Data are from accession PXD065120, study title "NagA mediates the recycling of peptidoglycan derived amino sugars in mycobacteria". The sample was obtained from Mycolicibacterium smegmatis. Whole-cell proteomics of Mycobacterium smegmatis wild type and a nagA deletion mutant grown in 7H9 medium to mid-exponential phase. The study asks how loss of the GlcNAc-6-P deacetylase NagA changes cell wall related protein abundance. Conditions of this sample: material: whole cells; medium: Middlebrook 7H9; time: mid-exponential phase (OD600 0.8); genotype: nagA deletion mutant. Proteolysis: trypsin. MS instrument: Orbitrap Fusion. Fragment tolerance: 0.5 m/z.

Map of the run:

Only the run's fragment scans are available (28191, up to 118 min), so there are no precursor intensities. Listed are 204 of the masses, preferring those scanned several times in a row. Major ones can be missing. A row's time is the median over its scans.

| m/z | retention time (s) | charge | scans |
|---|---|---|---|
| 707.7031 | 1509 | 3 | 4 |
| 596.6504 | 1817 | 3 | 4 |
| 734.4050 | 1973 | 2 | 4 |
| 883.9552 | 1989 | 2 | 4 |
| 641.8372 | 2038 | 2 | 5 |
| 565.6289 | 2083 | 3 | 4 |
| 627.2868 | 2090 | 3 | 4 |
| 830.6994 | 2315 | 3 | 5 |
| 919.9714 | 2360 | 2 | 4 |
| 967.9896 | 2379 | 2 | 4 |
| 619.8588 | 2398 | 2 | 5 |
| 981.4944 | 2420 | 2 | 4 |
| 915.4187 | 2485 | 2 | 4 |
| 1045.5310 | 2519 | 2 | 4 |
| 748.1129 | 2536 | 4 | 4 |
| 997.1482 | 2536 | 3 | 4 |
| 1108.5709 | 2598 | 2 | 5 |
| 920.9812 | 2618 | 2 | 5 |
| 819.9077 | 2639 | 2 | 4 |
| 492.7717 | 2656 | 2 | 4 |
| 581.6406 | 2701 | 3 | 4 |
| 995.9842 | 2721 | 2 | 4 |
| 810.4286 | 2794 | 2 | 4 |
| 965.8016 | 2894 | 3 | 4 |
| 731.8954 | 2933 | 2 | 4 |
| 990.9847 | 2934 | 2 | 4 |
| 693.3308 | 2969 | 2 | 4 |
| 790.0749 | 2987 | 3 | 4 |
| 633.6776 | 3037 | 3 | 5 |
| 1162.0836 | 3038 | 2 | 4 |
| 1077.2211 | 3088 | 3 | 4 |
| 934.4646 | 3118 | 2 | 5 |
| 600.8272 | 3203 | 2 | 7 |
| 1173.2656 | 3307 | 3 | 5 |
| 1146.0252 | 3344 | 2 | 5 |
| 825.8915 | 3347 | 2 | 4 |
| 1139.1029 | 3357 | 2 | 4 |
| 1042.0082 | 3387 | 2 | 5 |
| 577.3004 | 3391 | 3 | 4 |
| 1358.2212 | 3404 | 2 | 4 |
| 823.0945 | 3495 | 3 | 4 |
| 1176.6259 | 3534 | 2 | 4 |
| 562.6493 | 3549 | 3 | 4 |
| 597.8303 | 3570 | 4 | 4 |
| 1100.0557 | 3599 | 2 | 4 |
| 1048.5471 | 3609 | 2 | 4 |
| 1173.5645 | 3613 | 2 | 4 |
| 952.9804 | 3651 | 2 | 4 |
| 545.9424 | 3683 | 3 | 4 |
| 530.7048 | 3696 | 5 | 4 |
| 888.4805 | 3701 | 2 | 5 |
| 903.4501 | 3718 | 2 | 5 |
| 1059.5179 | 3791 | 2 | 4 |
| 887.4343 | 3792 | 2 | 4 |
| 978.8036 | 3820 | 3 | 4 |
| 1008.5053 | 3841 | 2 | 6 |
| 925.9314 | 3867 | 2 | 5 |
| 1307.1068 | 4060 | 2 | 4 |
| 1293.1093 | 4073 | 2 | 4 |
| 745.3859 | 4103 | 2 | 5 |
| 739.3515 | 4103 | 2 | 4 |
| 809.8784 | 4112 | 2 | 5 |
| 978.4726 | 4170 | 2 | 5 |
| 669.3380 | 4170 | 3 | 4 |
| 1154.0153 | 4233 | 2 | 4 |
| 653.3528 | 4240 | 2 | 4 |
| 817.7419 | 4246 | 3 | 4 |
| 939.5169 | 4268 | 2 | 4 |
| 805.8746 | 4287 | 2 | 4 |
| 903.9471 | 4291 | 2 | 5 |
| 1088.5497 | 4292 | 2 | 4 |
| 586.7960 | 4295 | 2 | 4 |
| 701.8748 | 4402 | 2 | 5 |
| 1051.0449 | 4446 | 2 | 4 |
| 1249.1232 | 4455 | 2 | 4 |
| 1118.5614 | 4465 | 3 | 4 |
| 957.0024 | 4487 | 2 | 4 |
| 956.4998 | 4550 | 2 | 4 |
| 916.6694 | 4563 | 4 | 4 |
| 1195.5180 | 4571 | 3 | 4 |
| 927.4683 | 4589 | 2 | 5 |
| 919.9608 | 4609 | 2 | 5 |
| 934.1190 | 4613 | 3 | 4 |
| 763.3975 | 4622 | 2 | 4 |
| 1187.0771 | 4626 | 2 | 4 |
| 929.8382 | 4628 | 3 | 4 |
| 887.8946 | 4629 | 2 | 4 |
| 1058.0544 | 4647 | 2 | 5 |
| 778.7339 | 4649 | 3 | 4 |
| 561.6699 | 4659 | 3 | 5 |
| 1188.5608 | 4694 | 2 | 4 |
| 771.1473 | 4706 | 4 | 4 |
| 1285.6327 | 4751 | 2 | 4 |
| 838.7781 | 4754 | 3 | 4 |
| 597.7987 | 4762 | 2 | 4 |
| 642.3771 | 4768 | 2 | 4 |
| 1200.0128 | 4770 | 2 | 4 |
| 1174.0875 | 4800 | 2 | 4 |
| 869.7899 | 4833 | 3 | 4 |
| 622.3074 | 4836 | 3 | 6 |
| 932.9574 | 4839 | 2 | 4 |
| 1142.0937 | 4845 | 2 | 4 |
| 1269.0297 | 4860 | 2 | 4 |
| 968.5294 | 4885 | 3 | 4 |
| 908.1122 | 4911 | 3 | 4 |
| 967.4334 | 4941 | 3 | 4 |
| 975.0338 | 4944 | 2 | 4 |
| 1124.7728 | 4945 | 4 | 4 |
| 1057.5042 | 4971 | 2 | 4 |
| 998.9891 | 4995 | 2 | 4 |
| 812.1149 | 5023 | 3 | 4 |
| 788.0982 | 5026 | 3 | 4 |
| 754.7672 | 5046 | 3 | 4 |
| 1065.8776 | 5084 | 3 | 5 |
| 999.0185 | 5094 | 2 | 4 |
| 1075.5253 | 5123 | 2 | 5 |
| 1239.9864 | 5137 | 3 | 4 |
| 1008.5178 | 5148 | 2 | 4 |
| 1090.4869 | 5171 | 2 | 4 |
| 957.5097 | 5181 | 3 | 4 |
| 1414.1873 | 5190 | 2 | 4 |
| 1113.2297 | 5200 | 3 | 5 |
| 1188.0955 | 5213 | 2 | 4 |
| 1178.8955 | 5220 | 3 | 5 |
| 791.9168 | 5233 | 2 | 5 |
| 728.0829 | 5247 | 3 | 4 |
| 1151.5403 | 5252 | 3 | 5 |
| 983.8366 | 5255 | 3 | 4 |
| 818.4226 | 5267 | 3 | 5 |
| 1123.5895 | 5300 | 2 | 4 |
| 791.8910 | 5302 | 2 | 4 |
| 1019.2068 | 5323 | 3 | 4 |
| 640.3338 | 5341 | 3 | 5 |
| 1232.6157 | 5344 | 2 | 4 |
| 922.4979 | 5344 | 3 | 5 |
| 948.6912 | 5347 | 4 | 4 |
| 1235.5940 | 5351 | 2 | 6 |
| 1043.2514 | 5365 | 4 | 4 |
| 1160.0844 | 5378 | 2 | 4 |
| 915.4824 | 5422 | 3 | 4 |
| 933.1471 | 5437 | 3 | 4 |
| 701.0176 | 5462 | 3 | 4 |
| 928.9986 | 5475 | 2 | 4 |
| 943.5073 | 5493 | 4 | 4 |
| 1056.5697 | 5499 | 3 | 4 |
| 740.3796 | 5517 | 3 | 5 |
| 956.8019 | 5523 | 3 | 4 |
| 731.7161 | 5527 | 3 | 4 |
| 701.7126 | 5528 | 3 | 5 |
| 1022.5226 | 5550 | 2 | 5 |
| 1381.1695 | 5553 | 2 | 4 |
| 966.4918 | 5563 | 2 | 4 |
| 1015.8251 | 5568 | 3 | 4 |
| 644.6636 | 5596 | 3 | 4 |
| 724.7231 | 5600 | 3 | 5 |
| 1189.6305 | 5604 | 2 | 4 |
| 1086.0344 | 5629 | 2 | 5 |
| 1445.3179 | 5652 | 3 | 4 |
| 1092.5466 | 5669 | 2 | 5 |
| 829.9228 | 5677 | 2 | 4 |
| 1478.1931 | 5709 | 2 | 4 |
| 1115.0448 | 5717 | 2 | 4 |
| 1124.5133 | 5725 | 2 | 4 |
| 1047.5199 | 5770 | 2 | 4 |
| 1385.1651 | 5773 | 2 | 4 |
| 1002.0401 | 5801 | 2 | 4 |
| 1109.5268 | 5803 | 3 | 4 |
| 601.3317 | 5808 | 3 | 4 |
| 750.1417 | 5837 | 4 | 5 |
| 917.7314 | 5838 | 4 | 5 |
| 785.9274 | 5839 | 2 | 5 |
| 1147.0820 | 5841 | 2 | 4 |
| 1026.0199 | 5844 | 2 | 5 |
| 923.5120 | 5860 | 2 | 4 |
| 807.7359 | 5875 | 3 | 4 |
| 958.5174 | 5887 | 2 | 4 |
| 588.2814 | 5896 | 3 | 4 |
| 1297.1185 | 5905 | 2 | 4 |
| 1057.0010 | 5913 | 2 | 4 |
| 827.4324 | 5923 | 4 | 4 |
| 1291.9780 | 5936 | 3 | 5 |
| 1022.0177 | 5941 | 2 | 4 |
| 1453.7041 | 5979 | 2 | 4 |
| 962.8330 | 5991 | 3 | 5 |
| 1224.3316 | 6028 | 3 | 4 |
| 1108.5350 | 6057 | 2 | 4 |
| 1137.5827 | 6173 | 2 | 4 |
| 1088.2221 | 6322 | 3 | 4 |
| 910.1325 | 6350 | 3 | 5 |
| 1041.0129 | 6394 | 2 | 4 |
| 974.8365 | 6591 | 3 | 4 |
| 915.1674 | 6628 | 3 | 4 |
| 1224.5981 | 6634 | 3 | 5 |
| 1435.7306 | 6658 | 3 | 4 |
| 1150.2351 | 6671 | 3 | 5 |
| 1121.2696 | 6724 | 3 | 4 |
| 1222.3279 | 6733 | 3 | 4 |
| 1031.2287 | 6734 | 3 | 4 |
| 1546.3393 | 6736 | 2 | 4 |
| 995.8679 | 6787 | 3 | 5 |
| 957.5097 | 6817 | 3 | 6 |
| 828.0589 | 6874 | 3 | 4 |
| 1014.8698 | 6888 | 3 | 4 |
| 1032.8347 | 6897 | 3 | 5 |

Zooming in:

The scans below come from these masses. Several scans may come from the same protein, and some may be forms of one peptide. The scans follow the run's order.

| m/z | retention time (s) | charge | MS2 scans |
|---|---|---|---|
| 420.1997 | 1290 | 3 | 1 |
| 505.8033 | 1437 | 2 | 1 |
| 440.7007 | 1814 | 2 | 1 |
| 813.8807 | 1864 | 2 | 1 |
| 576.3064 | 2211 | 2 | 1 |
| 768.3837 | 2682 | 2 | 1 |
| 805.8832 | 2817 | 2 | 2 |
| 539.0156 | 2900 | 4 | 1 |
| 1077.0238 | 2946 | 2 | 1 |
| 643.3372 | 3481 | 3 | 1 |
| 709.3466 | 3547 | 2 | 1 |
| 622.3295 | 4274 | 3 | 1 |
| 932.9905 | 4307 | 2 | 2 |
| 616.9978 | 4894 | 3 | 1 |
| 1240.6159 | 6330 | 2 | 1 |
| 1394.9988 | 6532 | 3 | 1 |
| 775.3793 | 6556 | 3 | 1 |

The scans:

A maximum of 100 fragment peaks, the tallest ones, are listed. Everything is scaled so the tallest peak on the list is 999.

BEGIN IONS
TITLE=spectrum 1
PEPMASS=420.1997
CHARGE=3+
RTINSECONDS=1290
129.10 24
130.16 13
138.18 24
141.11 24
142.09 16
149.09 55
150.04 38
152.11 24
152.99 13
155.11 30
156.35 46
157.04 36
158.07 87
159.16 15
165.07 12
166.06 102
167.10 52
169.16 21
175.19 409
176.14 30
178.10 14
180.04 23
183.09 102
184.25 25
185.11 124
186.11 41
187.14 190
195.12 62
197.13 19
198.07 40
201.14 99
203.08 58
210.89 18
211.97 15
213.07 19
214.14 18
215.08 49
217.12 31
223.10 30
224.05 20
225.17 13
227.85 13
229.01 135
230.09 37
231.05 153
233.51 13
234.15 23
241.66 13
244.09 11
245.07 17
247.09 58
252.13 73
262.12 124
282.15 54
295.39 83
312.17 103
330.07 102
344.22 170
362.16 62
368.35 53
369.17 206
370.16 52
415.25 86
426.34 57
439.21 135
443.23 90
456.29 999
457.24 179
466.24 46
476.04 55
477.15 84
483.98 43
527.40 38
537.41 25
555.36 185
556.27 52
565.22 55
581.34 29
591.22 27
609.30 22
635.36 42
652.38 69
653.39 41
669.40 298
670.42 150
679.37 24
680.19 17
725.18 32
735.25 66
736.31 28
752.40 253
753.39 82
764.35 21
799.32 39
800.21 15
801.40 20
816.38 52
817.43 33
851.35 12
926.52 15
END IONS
Peptide call: IDDVM[+15.9949]NVSGHR (almost certain)
Source protein: Acetyl-coenzyme A synthetase (acsA, A0R5G1)
Peak labels: 175.19 (y1) | 312.17 (y2) | 369.17 (y3) | 185.11 (y3(2+)) | 456.29 (y4) | 555.36 (y5) | 669.40 (y6) | 816.38 (y7) | 344.22 (b3) | 443.23 (b4) | 158.07 (y1-NH3) | 439.21 (y4-NH3) | 201.14 (a2) | 415.25 (a4) | 370.16 (y3 iso1) | 457.24 (y4 iso1) | 556.27 (y5 iso1) | 670.42 (y6 iso1) | 817.43 (y7 iso1)

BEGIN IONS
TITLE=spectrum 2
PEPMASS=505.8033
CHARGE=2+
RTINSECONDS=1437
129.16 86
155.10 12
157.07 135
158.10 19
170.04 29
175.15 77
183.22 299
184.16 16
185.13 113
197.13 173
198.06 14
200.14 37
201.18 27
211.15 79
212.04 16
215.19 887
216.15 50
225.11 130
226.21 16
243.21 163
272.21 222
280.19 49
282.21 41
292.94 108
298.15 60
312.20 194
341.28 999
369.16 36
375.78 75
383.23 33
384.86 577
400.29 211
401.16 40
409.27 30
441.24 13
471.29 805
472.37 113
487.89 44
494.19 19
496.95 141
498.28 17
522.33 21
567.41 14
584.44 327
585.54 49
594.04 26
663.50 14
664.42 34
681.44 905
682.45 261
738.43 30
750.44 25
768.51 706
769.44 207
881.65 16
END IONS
Peptide call: EISPIAKPR (almost certain)
Source protein: Acetyl-coenzyme A synthetase (acsA, A0R5G1)
Peak labels: 175.15 (y1) | 272.21 (y2) | 400.29 (y3) | 471.29 (y4) | 584.44 (y5) | 292.94 (y5(2+)) | 681.44 (y6) | 341.28 (y6(2+)) | 768.51 (y7) | 384.86 (y7(2+)) | 243.21 (b2) | 157.07 (y1-H2O) | 383.23 (y3-NH3) | 664.42 (y6-NH3) | 750.44 (y7-H2O) | 375.78 (y7-H2O(2+)) | 225.11 (b2-H2O) | 312.20 (b3-H2O) | 409.27 (b4-H2O) | 522.33 (b5-H2O) | 215.19 (a2) | 496.95 (prec-H2O(2+)) | 401.16 (y3 iso1) | 472.37 (y4 iso1) | 585.54 (y5 iso1) | 682.45 (y6 iso1) | 769.44 (y7 iso1)

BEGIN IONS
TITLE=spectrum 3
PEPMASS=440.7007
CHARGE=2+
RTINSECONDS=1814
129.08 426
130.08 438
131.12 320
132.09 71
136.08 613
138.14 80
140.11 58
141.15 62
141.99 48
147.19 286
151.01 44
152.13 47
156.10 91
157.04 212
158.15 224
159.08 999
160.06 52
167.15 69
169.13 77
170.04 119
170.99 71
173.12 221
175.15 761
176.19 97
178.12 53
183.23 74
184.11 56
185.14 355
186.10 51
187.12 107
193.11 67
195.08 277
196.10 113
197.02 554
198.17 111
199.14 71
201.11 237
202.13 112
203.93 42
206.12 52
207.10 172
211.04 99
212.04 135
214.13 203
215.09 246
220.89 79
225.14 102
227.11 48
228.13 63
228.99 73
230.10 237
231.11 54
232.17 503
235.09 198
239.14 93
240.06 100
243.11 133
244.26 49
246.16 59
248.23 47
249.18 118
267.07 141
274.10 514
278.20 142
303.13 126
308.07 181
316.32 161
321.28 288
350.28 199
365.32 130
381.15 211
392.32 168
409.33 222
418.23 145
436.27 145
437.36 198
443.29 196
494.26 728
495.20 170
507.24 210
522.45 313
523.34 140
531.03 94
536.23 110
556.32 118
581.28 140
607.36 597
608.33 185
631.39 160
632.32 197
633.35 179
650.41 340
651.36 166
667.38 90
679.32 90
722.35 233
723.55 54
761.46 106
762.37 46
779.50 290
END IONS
Peptide call: none found

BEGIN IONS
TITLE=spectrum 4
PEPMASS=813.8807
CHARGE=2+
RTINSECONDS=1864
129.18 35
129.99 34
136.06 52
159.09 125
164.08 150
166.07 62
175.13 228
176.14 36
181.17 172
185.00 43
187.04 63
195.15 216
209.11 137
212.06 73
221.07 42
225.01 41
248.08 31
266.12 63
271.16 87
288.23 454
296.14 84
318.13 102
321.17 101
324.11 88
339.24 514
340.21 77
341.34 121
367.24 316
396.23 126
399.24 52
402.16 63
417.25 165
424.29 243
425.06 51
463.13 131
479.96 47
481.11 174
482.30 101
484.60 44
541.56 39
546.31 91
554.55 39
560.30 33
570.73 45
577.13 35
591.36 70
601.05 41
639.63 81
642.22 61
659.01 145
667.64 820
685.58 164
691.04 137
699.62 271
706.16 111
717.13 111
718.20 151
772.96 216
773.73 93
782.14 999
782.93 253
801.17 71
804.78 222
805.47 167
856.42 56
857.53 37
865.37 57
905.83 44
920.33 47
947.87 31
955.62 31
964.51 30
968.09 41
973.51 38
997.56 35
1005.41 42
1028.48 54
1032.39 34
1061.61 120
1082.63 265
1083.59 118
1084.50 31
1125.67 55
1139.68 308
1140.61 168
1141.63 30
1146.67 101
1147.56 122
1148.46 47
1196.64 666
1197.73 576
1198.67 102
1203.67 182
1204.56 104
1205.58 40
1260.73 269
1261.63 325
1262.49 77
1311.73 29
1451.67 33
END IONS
Peptide call: ASAHGGPENM[+15.9949]IEELR (almost certain)
Source protein: Acetyl-coenzyme A synthetase (acsA, A0R5G1)
Peak labels: 175.13 (y1) | 288.23 (y2) | 417.25 (y3) | 546.31 (y4) | 1146.67 (y9) | 1203.67 (y10) | 1260.73 (y11) | 699.62 (y12(2+)) | 159.09 (b2) | 367.24 (b4) | 424.29 (b5) | 481.11 (b6) | 271.16 (y2-NH3) | 399.24 (y3-H2O) | 1451.67 (y13-NH3) | 212.06 (b3-H2O) | 560.30 (b7-H2O) | 339.24 (a4) | 396.23 (a5) | 804.78 (prec-H2O(2+)) | 1204.56 (y10 iso1)

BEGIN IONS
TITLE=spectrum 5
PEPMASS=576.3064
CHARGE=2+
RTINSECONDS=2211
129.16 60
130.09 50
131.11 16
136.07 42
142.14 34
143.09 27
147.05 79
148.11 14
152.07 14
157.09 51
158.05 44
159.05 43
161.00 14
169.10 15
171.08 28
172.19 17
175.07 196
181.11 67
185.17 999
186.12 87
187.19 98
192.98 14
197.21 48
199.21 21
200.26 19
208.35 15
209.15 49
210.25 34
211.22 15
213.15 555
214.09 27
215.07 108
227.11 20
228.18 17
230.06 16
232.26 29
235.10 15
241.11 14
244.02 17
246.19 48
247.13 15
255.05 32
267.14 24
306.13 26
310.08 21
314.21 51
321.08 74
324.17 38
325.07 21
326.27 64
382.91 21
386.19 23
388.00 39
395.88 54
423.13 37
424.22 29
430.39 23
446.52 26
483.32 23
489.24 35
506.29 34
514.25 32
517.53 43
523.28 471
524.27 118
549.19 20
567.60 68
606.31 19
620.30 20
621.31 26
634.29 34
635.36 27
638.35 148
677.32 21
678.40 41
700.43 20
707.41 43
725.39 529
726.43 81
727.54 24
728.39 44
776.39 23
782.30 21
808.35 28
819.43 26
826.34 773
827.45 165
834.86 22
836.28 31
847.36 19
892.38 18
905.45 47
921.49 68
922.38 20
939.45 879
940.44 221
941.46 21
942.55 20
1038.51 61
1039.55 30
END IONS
Peptide call: LVITSDGQYR (almost certain)
Source protein: Acetyl-coenzyme A synthetase (acsA, A0R5G1)
Peak labels: 175.07 (y1) | 523.28 (y4) | 638.35 (y5) | 725.39 (y6) | 826.34 (y7) | 939.45 (y8) | 1038.51 (y9) | 213.15 (b2) | 326.27 (b3) | 514.25 (b5) | 157.09 (y1-H2O) | 506.29 (y4-NH3) | 621.31 (y5-NH3) | 808.35 (y7-H2O) | 921.49 (y8-H2O) | 185.17 (a2) | 136.07 (Y immonium) | 524.27 (y4 iso1) | 726.43 (y6 iso1) | 827.45 (y7 iso1) | 940.44 (y8 iso1) | 1039.55 (y9 iso1)

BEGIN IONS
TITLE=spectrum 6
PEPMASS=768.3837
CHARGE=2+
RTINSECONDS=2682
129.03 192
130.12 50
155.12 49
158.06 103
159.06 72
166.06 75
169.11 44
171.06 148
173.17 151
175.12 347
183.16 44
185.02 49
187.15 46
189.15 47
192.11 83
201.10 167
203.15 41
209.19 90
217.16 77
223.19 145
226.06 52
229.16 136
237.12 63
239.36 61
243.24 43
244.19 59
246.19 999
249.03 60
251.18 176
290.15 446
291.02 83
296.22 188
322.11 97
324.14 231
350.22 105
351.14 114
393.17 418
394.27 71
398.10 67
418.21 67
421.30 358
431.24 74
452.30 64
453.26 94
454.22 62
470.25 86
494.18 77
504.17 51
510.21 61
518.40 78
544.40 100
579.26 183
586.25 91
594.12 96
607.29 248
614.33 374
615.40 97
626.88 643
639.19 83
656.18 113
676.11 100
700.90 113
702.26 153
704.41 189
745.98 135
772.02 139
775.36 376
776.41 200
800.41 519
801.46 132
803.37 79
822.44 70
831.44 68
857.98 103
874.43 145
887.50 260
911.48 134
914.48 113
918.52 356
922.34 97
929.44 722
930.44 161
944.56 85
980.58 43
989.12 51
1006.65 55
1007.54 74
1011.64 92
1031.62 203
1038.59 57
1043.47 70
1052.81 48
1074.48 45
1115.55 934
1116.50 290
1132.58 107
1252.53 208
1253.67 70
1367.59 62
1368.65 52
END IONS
Peptide call: VAIHWEGEPVGDAR (almost certain)
Source protein: Acetyl-coenzyme A synthetase (acsA, A0R5G1)
Peak labels: 175.12 (y1) | 246.19 (y2) | 418.21 (y4) | 614.33 (y6) | 800.41 (y8) | 929.44 (y9) | 1115.55 (y10) | 1252.53 (y11) | 626.88 (y11(2+)) | 171.06 (b2) | 421.30 (b4) | 607.29 (b5) | 922.34 (b8) | 158.06 (y1-NH3) | 229.16 (y2-NH3) | 911.48 (y9-H2O) | 775.36 (b7-H2O) | 579.26 (a5 or b11-H2O(2+)) | 615.40 (y6 iso1) | 776.41 (b7-H2O iso1) | 801.46 (y8 iso1) | 930.44 (y9 iso1) | 1116.50 (y10 iso1) | 1253.67 (y11 iso1)

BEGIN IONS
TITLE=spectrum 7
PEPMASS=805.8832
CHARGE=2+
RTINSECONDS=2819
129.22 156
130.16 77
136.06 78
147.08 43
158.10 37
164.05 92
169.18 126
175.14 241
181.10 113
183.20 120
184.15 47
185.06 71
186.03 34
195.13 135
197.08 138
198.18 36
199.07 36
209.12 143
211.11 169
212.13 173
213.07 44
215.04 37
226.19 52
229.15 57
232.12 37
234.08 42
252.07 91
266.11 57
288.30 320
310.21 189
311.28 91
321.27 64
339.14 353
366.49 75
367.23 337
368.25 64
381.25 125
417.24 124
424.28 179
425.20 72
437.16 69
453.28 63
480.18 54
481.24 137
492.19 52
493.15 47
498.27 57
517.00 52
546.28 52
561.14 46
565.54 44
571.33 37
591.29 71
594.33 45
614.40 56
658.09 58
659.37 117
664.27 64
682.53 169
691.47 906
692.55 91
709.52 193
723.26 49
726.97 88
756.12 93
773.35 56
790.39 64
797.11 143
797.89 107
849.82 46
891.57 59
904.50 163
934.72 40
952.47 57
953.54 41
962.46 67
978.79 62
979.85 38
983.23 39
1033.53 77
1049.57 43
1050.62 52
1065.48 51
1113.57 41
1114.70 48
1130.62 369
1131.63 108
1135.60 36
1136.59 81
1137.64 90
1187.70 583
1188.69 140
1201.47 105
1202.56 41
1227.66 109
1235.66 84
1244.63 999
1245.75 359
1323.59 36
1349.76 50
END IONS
Against scan 4, the neutral mass is about 16.00 Da lighter. Recurring here: that scan's b4, b5, b6, y1, y2, y3 and y4. Shifted by that mass, divided by the ion's charge: that scan's y9 to 1130.62, y10 to 1187.70, y11 to 1244.63, y12(2+) to 691.47.
Peptide call: ASAHGGPENMIEELR (almost certain)
Source protein: Acetyl-coenzyme A synthetase (acsA, A0R5G1)
Peak labels: 175.14 (y1) | 288.30 (y2) | 417.24 (y3) | 546.28 (y4) | 659.37 (y5) | 790.39 (y6) | 904.50 (y7) | 1033.53 (y8) | 1130.62 (y9) | 1187.70 (y10) | 594.33 (y10(2+)) | 1244.63 (y11) | 691.47 (y12(2+)) | 726.97 (y13(2+)) | 367.23 (b4) | 424.28 (b5) | 481.24 (b6) | 952.47 (b10) | 1065.48 (b11) | 1323.59 (b13) | 158.10 (y1-NH3) | 773.35 (y6-NH3) | 1113.57 (y9-NH3) | 1227.66 (y11-NH3) | 682.53 (y12-H2O(2+)) | 212.13 (b3-H2O) | 339.14 (a4) | 453.28 (a6) | 797.11 (prec-H2O(2+)) | 368.25 (b4 iso1) | 425.20 (b5 iso1) | 953.54 (b10 iso1) | 1131.63 (y9 iso1) | 1188.69 (y10 iso1) | 1245.75 (y11 iso1)

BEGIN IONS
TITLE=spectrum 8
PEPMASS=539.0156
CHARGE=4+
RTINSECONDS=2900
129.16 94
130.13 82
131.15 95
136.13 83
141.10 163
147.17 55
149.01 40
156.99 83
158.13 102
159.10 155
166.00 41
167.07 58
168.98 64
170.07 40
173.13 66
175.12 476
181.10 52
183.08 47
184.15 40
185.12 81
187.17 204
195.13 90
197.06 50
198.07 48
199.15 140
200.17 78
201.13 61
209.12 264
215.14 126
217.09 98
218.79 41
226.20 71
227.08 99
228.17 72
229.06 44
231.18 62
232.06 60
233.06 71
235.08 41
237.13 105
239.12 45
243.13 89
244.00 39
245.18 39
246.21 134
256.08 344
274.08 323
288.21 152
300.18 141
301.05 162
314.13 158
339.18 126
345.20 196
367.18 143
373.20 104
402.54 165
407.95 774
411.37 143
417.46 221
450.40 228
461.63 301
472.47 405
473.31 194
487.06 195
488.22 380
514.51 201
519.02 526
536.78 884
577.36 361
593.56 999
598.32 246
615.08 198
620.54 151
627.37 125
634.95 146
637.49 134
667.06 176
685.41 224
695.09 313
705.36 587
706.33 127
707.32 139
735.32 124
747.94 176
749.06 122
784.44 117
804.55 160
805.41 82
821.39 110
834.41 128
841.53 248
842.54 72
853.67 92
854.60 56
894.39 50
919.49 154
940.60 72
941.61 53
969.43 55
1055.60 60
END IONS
Against scan 4, this peptide measures about 526.29 Da heavier. Shared peaks include scan 4's b2, b4 and y1.
Peptide call: ASAHGGPENM[+15.9949]IEELRAEVAR (almost certain)
Source protein: Acetyl-coenzyme A synthetase (acsA, A0R5G1)
Peak labels: 175.12 (y1) | 246.21 (y2) | 345.20 (y3) | 173.13 (y3(2+)) | 407.95 (y7(2+)) | 472.47 (y8(2+)) | 593.56 (y10(2+)) | 667.06 (y11(2+)) | 577.36 (y15(3+)) | 695.09 (y19(3+)) | 159.10 (b2) | 367.18 (b4) | 707.32 (b8) | 821.39 (b9) | 411.37 (b9(2+)) | 158.13 (y1-NH3) | 1055.60 (y9-NH3) | 141.10 (b2-H2O) | 131.15 (a2)

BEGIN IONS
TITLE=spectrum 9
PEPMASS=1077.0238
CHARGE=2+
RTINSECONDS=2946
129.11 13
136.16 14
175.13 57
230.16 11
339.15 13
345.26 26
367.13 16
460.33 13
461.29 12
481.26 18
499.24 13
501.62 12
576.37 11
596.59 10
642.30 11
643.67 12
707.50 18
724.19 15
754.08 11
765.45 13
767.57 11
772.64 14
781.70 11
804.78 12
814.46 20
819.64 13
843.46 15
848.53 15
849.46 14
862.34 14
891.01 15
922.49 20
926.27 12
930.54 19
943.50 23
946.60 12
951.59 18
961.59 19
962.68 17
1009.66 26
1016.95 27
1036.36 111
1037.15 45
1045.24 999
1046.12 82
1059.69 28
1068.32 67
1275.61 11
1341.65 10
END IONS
Peptide call: ASAHGGPENM[+15.9949]IEELRAEVAR (highly likely)
Source protein: Acetyl-coenzyme A synthetase (acsA, A0R5G1)
Peak labels: 175.13 (y1) | 345.26 (y3) | 943.50 (y8)

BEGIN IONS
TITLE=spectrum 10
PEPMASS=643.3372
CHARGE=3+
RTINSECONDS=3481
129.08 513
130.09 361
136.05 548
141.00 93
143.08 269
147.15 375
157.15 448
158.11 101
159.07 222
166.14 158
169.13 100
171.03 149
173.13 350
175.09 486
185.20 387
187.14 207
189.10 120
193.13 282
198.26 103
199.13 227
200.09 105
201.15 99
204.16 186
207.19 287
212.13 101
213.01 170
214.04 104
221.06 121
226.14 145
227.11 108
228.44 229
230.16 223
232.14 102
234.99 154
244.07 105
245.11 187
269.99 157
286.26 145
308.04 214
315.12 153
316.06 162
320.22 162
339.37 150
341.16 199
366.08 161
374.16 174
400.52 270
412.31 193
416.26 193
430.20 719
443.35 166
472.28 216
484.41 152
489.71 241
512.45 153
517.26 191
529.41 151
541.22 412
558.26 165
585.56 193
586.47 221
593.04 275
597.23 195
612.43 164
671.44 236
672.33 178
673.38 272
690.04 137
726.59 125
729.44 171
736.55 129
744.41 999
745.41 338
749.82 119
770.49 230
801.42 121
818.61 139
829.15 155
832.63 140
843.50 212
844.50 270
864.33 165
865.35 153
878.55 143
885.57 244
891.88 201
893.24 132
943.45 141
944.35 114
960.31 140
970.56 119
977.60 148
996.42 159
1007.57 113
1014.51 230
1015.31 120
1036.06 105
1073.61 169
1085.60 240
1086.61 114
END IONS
Peptide call: AASLKEAVDEAVADQPSVK (almost certain)
Source protein: Acetyl-coenzyme A synthetase (acsA, A0R5G1)
Peak labels: 147.15 (y1) | 430.20 (y4) | 558.26 (y5) | 673.38 (y6) | 744.41 (y7) | 843.50 (y8) | 729.44 (y14(2+)) | 143.08 (b2) | 230.16 (b3) | 671.44 (b7) | 770.49 (b8) | 885.57 (b9) | 1014.51 (b10) | 1085.60 (b11) | 593.04 (b12(2+)) | 749.82 (b15(2+)) | 129.08 (y1-H2O) | 412.31 (y4-H2O) | 212.13 (b3-H2O) | 443.35 (b9(2+) or a5) | 745.41 (y7 iso1) | 1015.31 (b10 iso1) | 1086.61 (b11 iso1)

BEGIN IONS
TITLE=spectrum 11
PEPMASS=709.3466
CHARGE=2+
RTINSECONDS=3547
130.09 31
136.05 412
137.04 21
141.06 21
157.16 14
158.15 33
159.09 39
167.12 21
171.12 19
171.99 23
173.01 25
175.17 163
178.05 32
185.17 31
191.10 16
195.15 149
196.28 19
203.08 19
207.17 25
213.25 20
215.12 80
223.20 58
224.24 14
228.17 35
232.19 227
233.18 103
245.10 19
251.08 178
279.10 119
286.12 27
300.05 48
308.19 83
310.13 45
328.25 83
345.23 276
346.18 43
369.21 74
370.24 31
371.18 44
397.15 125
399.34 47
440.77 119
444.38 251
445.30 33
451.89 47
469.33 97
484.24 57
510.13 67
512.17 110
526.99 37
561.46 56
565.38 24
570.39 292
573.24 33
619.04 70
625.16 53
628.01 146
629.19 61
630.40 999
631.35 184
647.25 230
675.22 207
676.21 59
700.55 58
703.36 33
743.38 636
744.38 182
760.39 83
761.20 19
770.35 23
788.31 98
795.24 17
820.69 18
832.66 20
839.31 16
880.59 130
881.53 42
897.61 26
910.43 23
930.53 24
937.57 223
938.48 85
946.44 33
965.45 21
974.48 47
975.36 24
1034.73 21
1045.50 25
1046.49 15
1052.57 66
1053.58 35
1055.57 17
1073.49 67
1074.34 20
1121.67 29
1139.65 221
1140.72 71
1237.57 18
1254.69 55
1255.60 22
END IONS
Peptide call: YDSDGHIWVLGR (almost certain)
Source protein: Acetyl-coenzyme A synthetase (acsA, A0R5G1)
Peak labels: 175.17 (y1) | 232.19 (y2) | 345.23 (y3) | 444.38 (y4) | 630.40 (y5) | 743.38 (y6) | 880.59 (y7) | 440.77 (y7(2+)) | 937.57 (y8) | 469.33 (y8(2+)) | 1052.57 (y9) | 1139.65 (y10) | 570.39 (y10(2+)) | 1254.69 (y11) | 628.01 (y11(2+)) | 279.10 (b2) | 675.22 (b6) | 788.31 (b7) | 974.48 (b8) | 1073.49 (b9) | 157.16 (y1-H2O) | 158.15 (y1-NH3) | 215.12 (y2-NH3) | 328.25 (y3-NH3) | 1121.67 (y10-H2O) | 770.35 (b7-H2O) | 251.08 (a2) | 510.13 (a5) | 647.25 (a6) | 760.39 (a7) | 946.44 (a8) | 1045.50 (a9) | 159.09 (W immonium) | 445.30 (y4 iso1) | 631.35 (y5 iso1) | 676.21 (b6 iso1) | 744.38 (y6 iso1) | 881.53 (y7 iso1) | 938.48 (y8 iso1) | 975.36 (b8 iso1) | 1053.58 (y9 iso1) | 1074.34 (b9 iso1) | 1140.72 (y10 iso1) | 1255.60 (y11 iso1)

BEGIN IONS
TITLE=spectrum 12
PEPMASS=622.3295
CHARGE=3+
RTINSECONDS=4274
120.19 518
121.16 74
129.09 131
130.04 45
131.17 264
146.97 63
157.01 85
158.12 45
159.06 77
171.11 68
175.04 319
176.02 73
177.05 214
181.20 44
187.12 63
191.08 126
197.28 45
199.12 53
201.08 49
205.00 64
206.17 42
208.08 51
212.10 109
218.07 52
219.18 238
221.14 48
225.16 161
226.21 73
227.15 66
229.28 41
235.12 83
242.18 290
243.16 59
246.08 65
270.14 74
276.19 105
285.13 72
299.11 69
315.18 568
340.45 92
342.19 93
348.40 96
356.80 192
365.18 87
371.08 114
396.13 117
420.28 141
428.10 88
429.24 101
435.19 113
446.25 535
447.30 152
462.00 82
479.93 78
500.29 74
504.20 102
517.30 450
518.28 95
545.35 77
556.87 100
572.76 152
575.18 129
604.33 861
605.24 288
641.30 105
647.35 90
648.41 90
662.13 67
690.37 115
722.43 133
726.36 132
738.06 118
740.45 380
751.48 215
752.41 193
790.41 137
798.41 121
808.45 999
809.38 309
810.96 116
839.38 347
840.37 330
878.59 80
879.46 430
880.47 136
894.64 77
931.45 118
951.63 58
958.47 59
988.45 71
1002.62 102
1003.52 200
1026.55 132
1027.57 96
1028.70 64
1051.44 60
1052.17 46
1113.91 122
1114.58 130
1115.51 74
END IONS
Peptide call: LGVM[+15.9949]HSVVFAGFSASALR (almost certain)
Source protein: Acetyl-coenzyme A synthetase (acsA, A0R5G1)
Peak labels: 175.04 (y1) | 446.25 (y4) | 517.30 (y5) | 604.33 (y6) | 751.48 (y7) | 808.45 (y8) | 879.46 (y9) | 1026.55 (y10) | 798.41 (y15(2+)) | 171.11 (b2) | 641.30 (b6) | 740.45 (b7) | 839.38 (b8) | 420.28 (b8(2+)) | 1114.58 (b11) | 342.19 (y3-NH3) | 429.24 (y4-NH3) | 500.29 (y5-NH3) | 790.41 (y8-H2O) | 722.43 (b7-H2O) | 242.18 (a3) | 120.19 (F immonium) | 447.30 (y4 iso1) | 518.28 (y5 iso1) | 605.24 (y6 iso1) | 809.38 (y8 iso1) | 880.47 (y9 iso1) | 1027.57 (y10 iso1) | 1115.51 (b11 iso1)

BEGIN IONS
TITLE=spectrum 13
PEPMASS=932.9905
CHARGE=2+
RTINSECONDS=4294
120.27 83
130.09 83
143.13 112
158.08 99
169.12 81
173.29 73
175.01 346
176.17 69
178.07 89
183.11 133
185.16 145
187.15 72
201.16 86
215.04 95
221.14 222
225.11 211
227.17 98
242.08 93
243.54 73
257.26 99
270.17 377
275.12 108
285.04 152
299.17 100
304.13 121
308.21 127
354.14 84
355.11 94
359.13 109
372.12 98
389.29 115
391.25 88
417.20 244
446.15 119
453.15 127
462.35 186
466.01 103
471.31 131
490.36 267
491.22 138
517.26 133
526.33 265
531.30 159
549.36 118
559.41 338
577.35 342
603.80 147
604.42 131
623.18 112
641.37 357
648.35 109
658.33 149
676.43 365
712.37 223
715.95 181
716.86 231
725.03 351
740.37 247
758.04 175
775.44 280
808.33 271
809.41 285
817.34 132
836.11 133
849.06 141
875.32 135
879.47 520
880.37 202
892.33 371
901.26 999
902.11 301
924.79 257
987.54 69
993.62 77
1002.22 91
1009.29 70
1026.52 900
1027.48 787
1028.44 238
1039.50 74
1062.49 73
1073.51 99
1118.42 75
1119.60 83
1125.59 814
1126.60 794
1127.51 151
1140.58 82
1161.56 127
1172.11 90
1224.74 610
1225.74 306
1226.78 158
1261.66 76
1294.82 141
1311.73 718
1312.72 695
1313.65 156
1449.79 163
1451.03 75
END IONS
The same neutral mass as scan 12, in a different charge state and at about the same time. The peaks in common include scan 12's b7, y1, y4, y5, y6, y8, y9 and y10.
Peptide call: LGVM[+15.9949]HSVVFAGFSASALR (almost certain)
Source protein: Acetyl-coenzyme A synthetase (acsA, A0R5G1)
Peak labels: 175.01 (y1) | 359.13 (y3) | 446.15 (y4) | 517.26 (y5) | 604.42 (y6) | 808.33 (y8) | 879.47 (y9) | 1026.52 (y10) | 1125.59 (y11) | 1224.74 (y12) | 1311.73 (y13) | 725.03 (y14(2+)) | 270.17 (b3) | 417.20 (b4) | 641.37 (b6) | 740.37 (b7) | 1261.66 (b12) | 158.08 (y1-NH3) | 1039.50 (b10-H2O) | 143.13 (a2) | 242.08 (a3) | 389.29 (a4) | 526.33 (a5) | 712.37 (a7) | 880.37 (y9 iso1) | 1225.74 (y12 iso1) | 1312.72 (y13 iso1)

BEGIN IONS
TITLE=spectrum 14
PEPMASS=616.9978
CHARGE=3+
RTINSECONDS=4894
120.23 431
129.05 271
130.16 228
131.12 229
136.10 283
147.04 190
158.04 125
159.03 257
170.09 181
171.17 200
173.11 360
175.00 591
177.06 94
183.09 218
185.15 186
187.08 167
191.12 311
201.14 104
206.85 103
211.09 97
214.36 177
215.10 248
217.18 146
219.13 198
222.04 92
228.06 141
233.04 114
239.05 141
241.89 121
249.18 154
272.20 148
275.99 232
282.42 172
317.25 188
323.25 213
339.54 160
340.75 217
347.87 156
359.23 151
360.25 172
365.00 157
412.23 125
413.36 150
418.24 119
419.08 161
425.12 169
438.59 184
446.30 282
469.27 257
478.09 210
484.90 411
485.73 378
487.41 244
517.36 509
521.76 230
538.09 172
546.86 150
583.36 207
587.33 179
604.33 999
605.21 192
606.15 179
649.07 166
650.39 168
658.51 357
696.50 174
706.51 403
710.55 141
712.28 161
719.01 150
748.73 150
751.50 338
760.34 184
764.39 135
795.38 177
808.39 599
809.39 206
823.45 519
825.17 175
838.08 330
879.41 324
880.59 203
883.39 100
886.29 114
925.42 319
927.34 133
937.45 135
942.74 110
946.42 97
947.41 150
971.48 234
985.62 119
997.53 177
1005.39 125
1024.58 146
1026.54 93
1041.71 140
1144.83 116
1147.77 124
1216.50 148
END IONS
Compared with scan 13, this peptide measures about 15.99 Da lighter. Recurring here: scan 13's y1, y3, y4, y5, y6, y8, y9 and y10.
Peptide call: LGVMHSVVFAGFSASALR (almost certain)
Source protein: Acetyl-coenzyme A synthetase (acsA, A0R5G1)
Peak labels: 175.00 (y1) | 359.23 (y3) | 446.30 (y4) | 517.36 (y5) | 604.33 (y6) | 751.50 (y7) | 808.39 (y8) | 879.41 (y9) | 1026.54 (y10) | 171.17 (b2) | 823.45 (b8) | 412.23 (b8(2+)) | 838.08 (b17(2+)) | 587.33 (y6-NH3) | 120.23 (F immonium) | 605.21 (y6 iso1) | 809.39 (y8 iso1) | 880.59 (y9 iso1)

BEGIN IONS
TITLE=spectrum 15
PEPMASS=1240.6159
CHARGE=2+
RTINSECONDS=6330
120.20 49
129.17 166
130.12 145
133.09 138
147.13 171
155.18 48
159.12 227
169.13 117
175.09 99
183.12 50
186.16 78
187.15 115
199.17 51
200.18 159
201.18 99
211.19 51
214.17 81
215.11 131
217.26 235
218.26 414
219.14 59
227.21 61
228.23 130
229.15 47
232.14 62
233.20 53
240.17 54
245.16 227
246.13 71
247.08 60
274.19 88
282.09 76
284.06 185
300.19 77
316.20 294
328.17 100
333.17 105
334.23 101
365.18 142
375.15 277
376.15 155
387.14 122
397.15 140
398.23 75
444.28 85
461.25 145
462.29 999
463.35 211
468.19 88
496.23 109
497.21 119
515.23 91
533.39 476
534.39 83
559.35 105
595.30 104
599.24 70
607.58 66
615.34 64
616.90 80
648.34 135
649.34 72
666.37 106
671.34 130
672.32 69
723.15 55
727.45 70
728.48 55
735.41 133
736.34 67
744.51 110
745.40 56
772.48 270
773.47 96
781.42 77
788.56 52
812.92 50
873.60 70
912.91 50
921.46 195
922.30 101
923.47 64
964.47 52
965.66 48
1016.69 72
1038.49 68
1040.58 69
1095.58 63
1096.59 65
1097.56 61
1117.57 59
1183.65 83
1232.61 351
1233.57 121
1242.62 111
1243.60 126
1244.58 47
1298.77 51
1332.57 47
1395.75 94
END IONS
Peptide call: RLSWQTPFTDVLDWSDAPFAK (almost certain)
Source protein: Acetyl-coenzyme A synthetase (acsA, A0R5G1)
Peak labels: 147.13 (y1) | 218.26 (y2) | 365.18 (y3) | 462.29 (y4) | 533.39 (y5) | 648.34 (y6) | 735.41 (y7) | 921.46 (y8) | 671.34 (b5) | 772.48 (b6) | 1016.69 (b8) | 1117.57 (b9) | 1232.61 (b10) | 666.37 (b11(2+)) | 200.18 (y2-H2O) | 444.28 (y4-H2O) | 129.17 (a1) | 744.51 (a6) | 515.23 (a4 or y5-H2O) | 120.20 (F immonium) | 159.12 (W immonium) | 463.35 (y4 iso1) | 534.39 (y5 iso1) | 649.34 (y6 iso1) | 672.32 (b5 iso1) | 736.34 (y7 iso1) | 773.47 (b6 iso1) | 922.30 (y8 iso1) | 1233.57 (b10 iso1)

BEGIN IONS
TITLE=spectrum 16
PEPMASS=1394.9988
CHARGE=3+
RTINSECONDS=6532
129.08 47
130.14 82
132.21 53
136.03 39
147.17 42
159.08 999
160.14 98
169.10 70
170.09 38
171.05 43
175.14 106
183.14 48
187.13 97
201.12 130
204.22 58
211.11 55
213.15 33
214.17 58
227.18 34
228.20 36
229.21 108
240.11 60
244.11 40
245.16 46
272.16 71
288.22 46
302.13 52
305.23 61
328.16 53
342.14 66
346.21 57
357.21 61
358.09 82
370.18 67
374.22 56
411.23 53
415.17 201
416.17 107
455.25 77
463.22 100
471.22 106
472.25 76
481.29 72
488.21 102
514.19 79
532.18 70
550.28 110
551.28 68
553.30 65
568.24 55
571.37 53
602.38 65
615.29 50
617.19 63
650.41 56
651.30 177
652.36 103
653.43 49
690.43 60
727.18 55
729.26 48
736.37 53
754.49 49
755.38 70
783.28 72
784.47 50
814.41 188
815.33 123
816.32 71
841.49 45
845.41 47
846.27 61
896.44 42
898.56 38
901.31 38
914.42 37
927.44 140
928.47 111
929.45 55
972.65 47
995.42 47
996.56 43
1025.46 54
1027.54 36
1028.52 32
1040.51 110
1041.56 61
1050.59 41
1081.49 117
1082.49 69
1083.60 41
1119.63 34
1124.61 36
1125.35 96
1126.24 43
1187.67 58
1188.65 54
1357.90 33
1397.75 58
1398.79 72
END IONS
Peptide call: DLWWDETVEQASTEHIPAAFDSEQPLFLLYTSGTTGK (highly likely)
Source protein: Acetyl-coenzyme A synthetase (acsA, A0R5G1)
Peak labels: 147.17 (y1) | 305.23 (y3) | 463.22 (y5) | 550.28 (y6) | 651.30 (y7) | 814.41 (y8) | 927.44 (y9) | 1040.51 (y10) | 1187.67 (y11) | 1397.75 (y13) | 229.21 (b2) | 415.17 (b3) | 845.41 (b6) | 129.08 (y1-H2O) | 130.14 (y1-NH3) | 187.13 (y2-NH3) | 211.11 (b2-H2O) | 1081.49 (b19-H2O(2+)) | 201.12 (a2) | 136.03 (Y immonium) | 159.08 (W immonium) | 815.33 (y8 iso1) | 1041.56 (y10 iso1) | 1188.65 (y11 iso1)

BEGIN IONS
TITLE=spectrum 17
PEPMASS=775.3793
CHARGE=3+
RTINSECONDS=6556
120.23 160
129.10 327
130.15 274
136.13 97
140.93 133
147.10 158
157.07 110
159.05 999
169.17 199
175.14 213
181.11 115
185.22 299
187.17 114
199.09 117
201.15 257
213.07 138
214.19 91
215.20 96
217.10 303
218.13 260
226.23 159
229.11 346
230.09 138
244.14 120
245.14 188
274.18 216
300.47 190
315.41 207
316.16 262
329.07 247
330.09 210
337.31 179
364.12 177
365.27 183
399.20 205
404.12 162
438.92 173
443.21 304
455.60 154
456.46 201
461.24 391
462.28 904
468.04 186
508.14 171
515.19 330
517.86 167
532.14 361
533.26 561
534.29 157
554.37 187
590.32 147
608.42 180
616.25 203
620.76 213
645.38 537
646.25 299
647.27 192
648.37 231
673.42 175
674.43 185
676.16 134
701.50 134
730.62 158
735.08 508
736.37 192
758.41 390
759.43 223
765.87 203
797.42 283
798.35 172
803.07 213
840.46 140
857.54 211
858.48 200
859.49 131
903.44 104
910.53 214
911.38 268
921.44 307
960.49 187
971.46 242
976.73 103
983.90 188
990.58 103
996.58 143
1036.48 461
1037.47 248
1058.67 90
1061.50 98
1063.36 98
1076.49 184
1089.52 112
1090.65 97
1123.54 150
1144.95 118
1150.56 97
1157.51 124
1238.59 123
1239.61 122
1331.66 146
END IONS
Against scan 15, the neutral mass is about 156.10 Da lighter. Recurring here: that scan's y1, y2, y3, y4, y5, y6 and y8. Shifted by that mass: that scan's b5 to 515.19 (b4 here), b6 to 616.25 (b5 here), b10 to 1076.49 (b9 here).
Peptide call: LSWQTPFTDVLDWSDAPFAK (almost certain)
Source protein: Acetyl-coenzyme A synthetase (acsA, A0R5G1)
Peak labels: 147.10 (y1) | 218.13 (y2) | 365.27 (y3) | 462.28 (y4) | 533.26 (y5) | 648.37 (y6) | 921.44 (y8) | 461.24 (y8(2+)) | 1036.48 (y9) | 201.15 (b2) | 515.19 (b4) | 616.25 (b5) | 1076.49 (b9) | 1089.52 (b19(2+)) | 129.10 (y1-H2O) | 903.44 (y8-H2O) | 1157.51 (b10-H2O) | 159.05 (W immonium) | 534.29 (y5 iso1) | 1037.47 (y9 iso1)

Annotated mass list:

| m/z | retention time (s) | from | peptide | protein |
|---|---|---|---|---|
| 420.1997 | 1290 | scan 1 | IDDVM[+15.9949]NVSGHR | acsA |
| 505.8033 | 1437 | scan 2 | EISPIAKPR | acsA |
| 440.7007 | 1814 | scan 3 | unknown | - |
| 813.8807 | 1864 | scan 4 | ASAHGGPENM[+15.9949]IEELR | acsA |
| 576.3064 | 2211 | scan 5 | LVITSDGQYR | acsA |
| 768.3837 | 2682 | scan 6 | VAIHWEGEPVGDAR | acsA |
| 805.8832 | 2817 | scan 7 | ASAHGGPENMIEELR | acsA |
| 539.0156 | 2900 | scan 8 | ASAHGGPENM[+15.9949]IEELRAEVAR | acsA |
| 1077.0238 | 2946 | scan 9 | ASAHGGPENM[+15.9949]IEELRAEVAR | acsA |
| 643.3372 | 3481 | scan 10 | AASLKEAVDEAVADQPSVK | acsA |
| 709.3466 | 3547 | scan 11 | YDSDGHIWVLGR | acsA |
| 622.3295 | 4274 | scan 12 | LGVM[+15.9949]HSVVFAGFSASALR | acsA |
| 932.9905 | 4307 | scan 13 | LGVM[+15.9949]HSVVFAGFSASALR | acsA |
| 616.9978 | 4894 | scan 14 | LGVMHSVVFAGFSASALR | acsA |
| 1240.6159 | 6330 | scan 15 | RLSWQTPFTDVLDWSDAPFAK | acsA |
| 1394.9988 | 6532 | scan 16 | DLWWDETVEQASTEHIPAAFDSEQPLFLLYTSGTTGK | acsA |
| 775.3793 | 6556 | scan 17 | LSWQTPFTDVLDWSDAPFAK | acsA |

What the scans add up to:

- Scans 1, 2, 4, 5, 6, 7, 8, 9, 10, 11, 12, 13, 14, 15, 16 and 17: 12 peptides of Acetyl-coenzyme A synthetase (acsA, A0R5G1). These scans cover residues 336-356, 382-395, 444-461, 471-480, 484-502, 521-557, 800-822 and 863-891 of its 940 residues.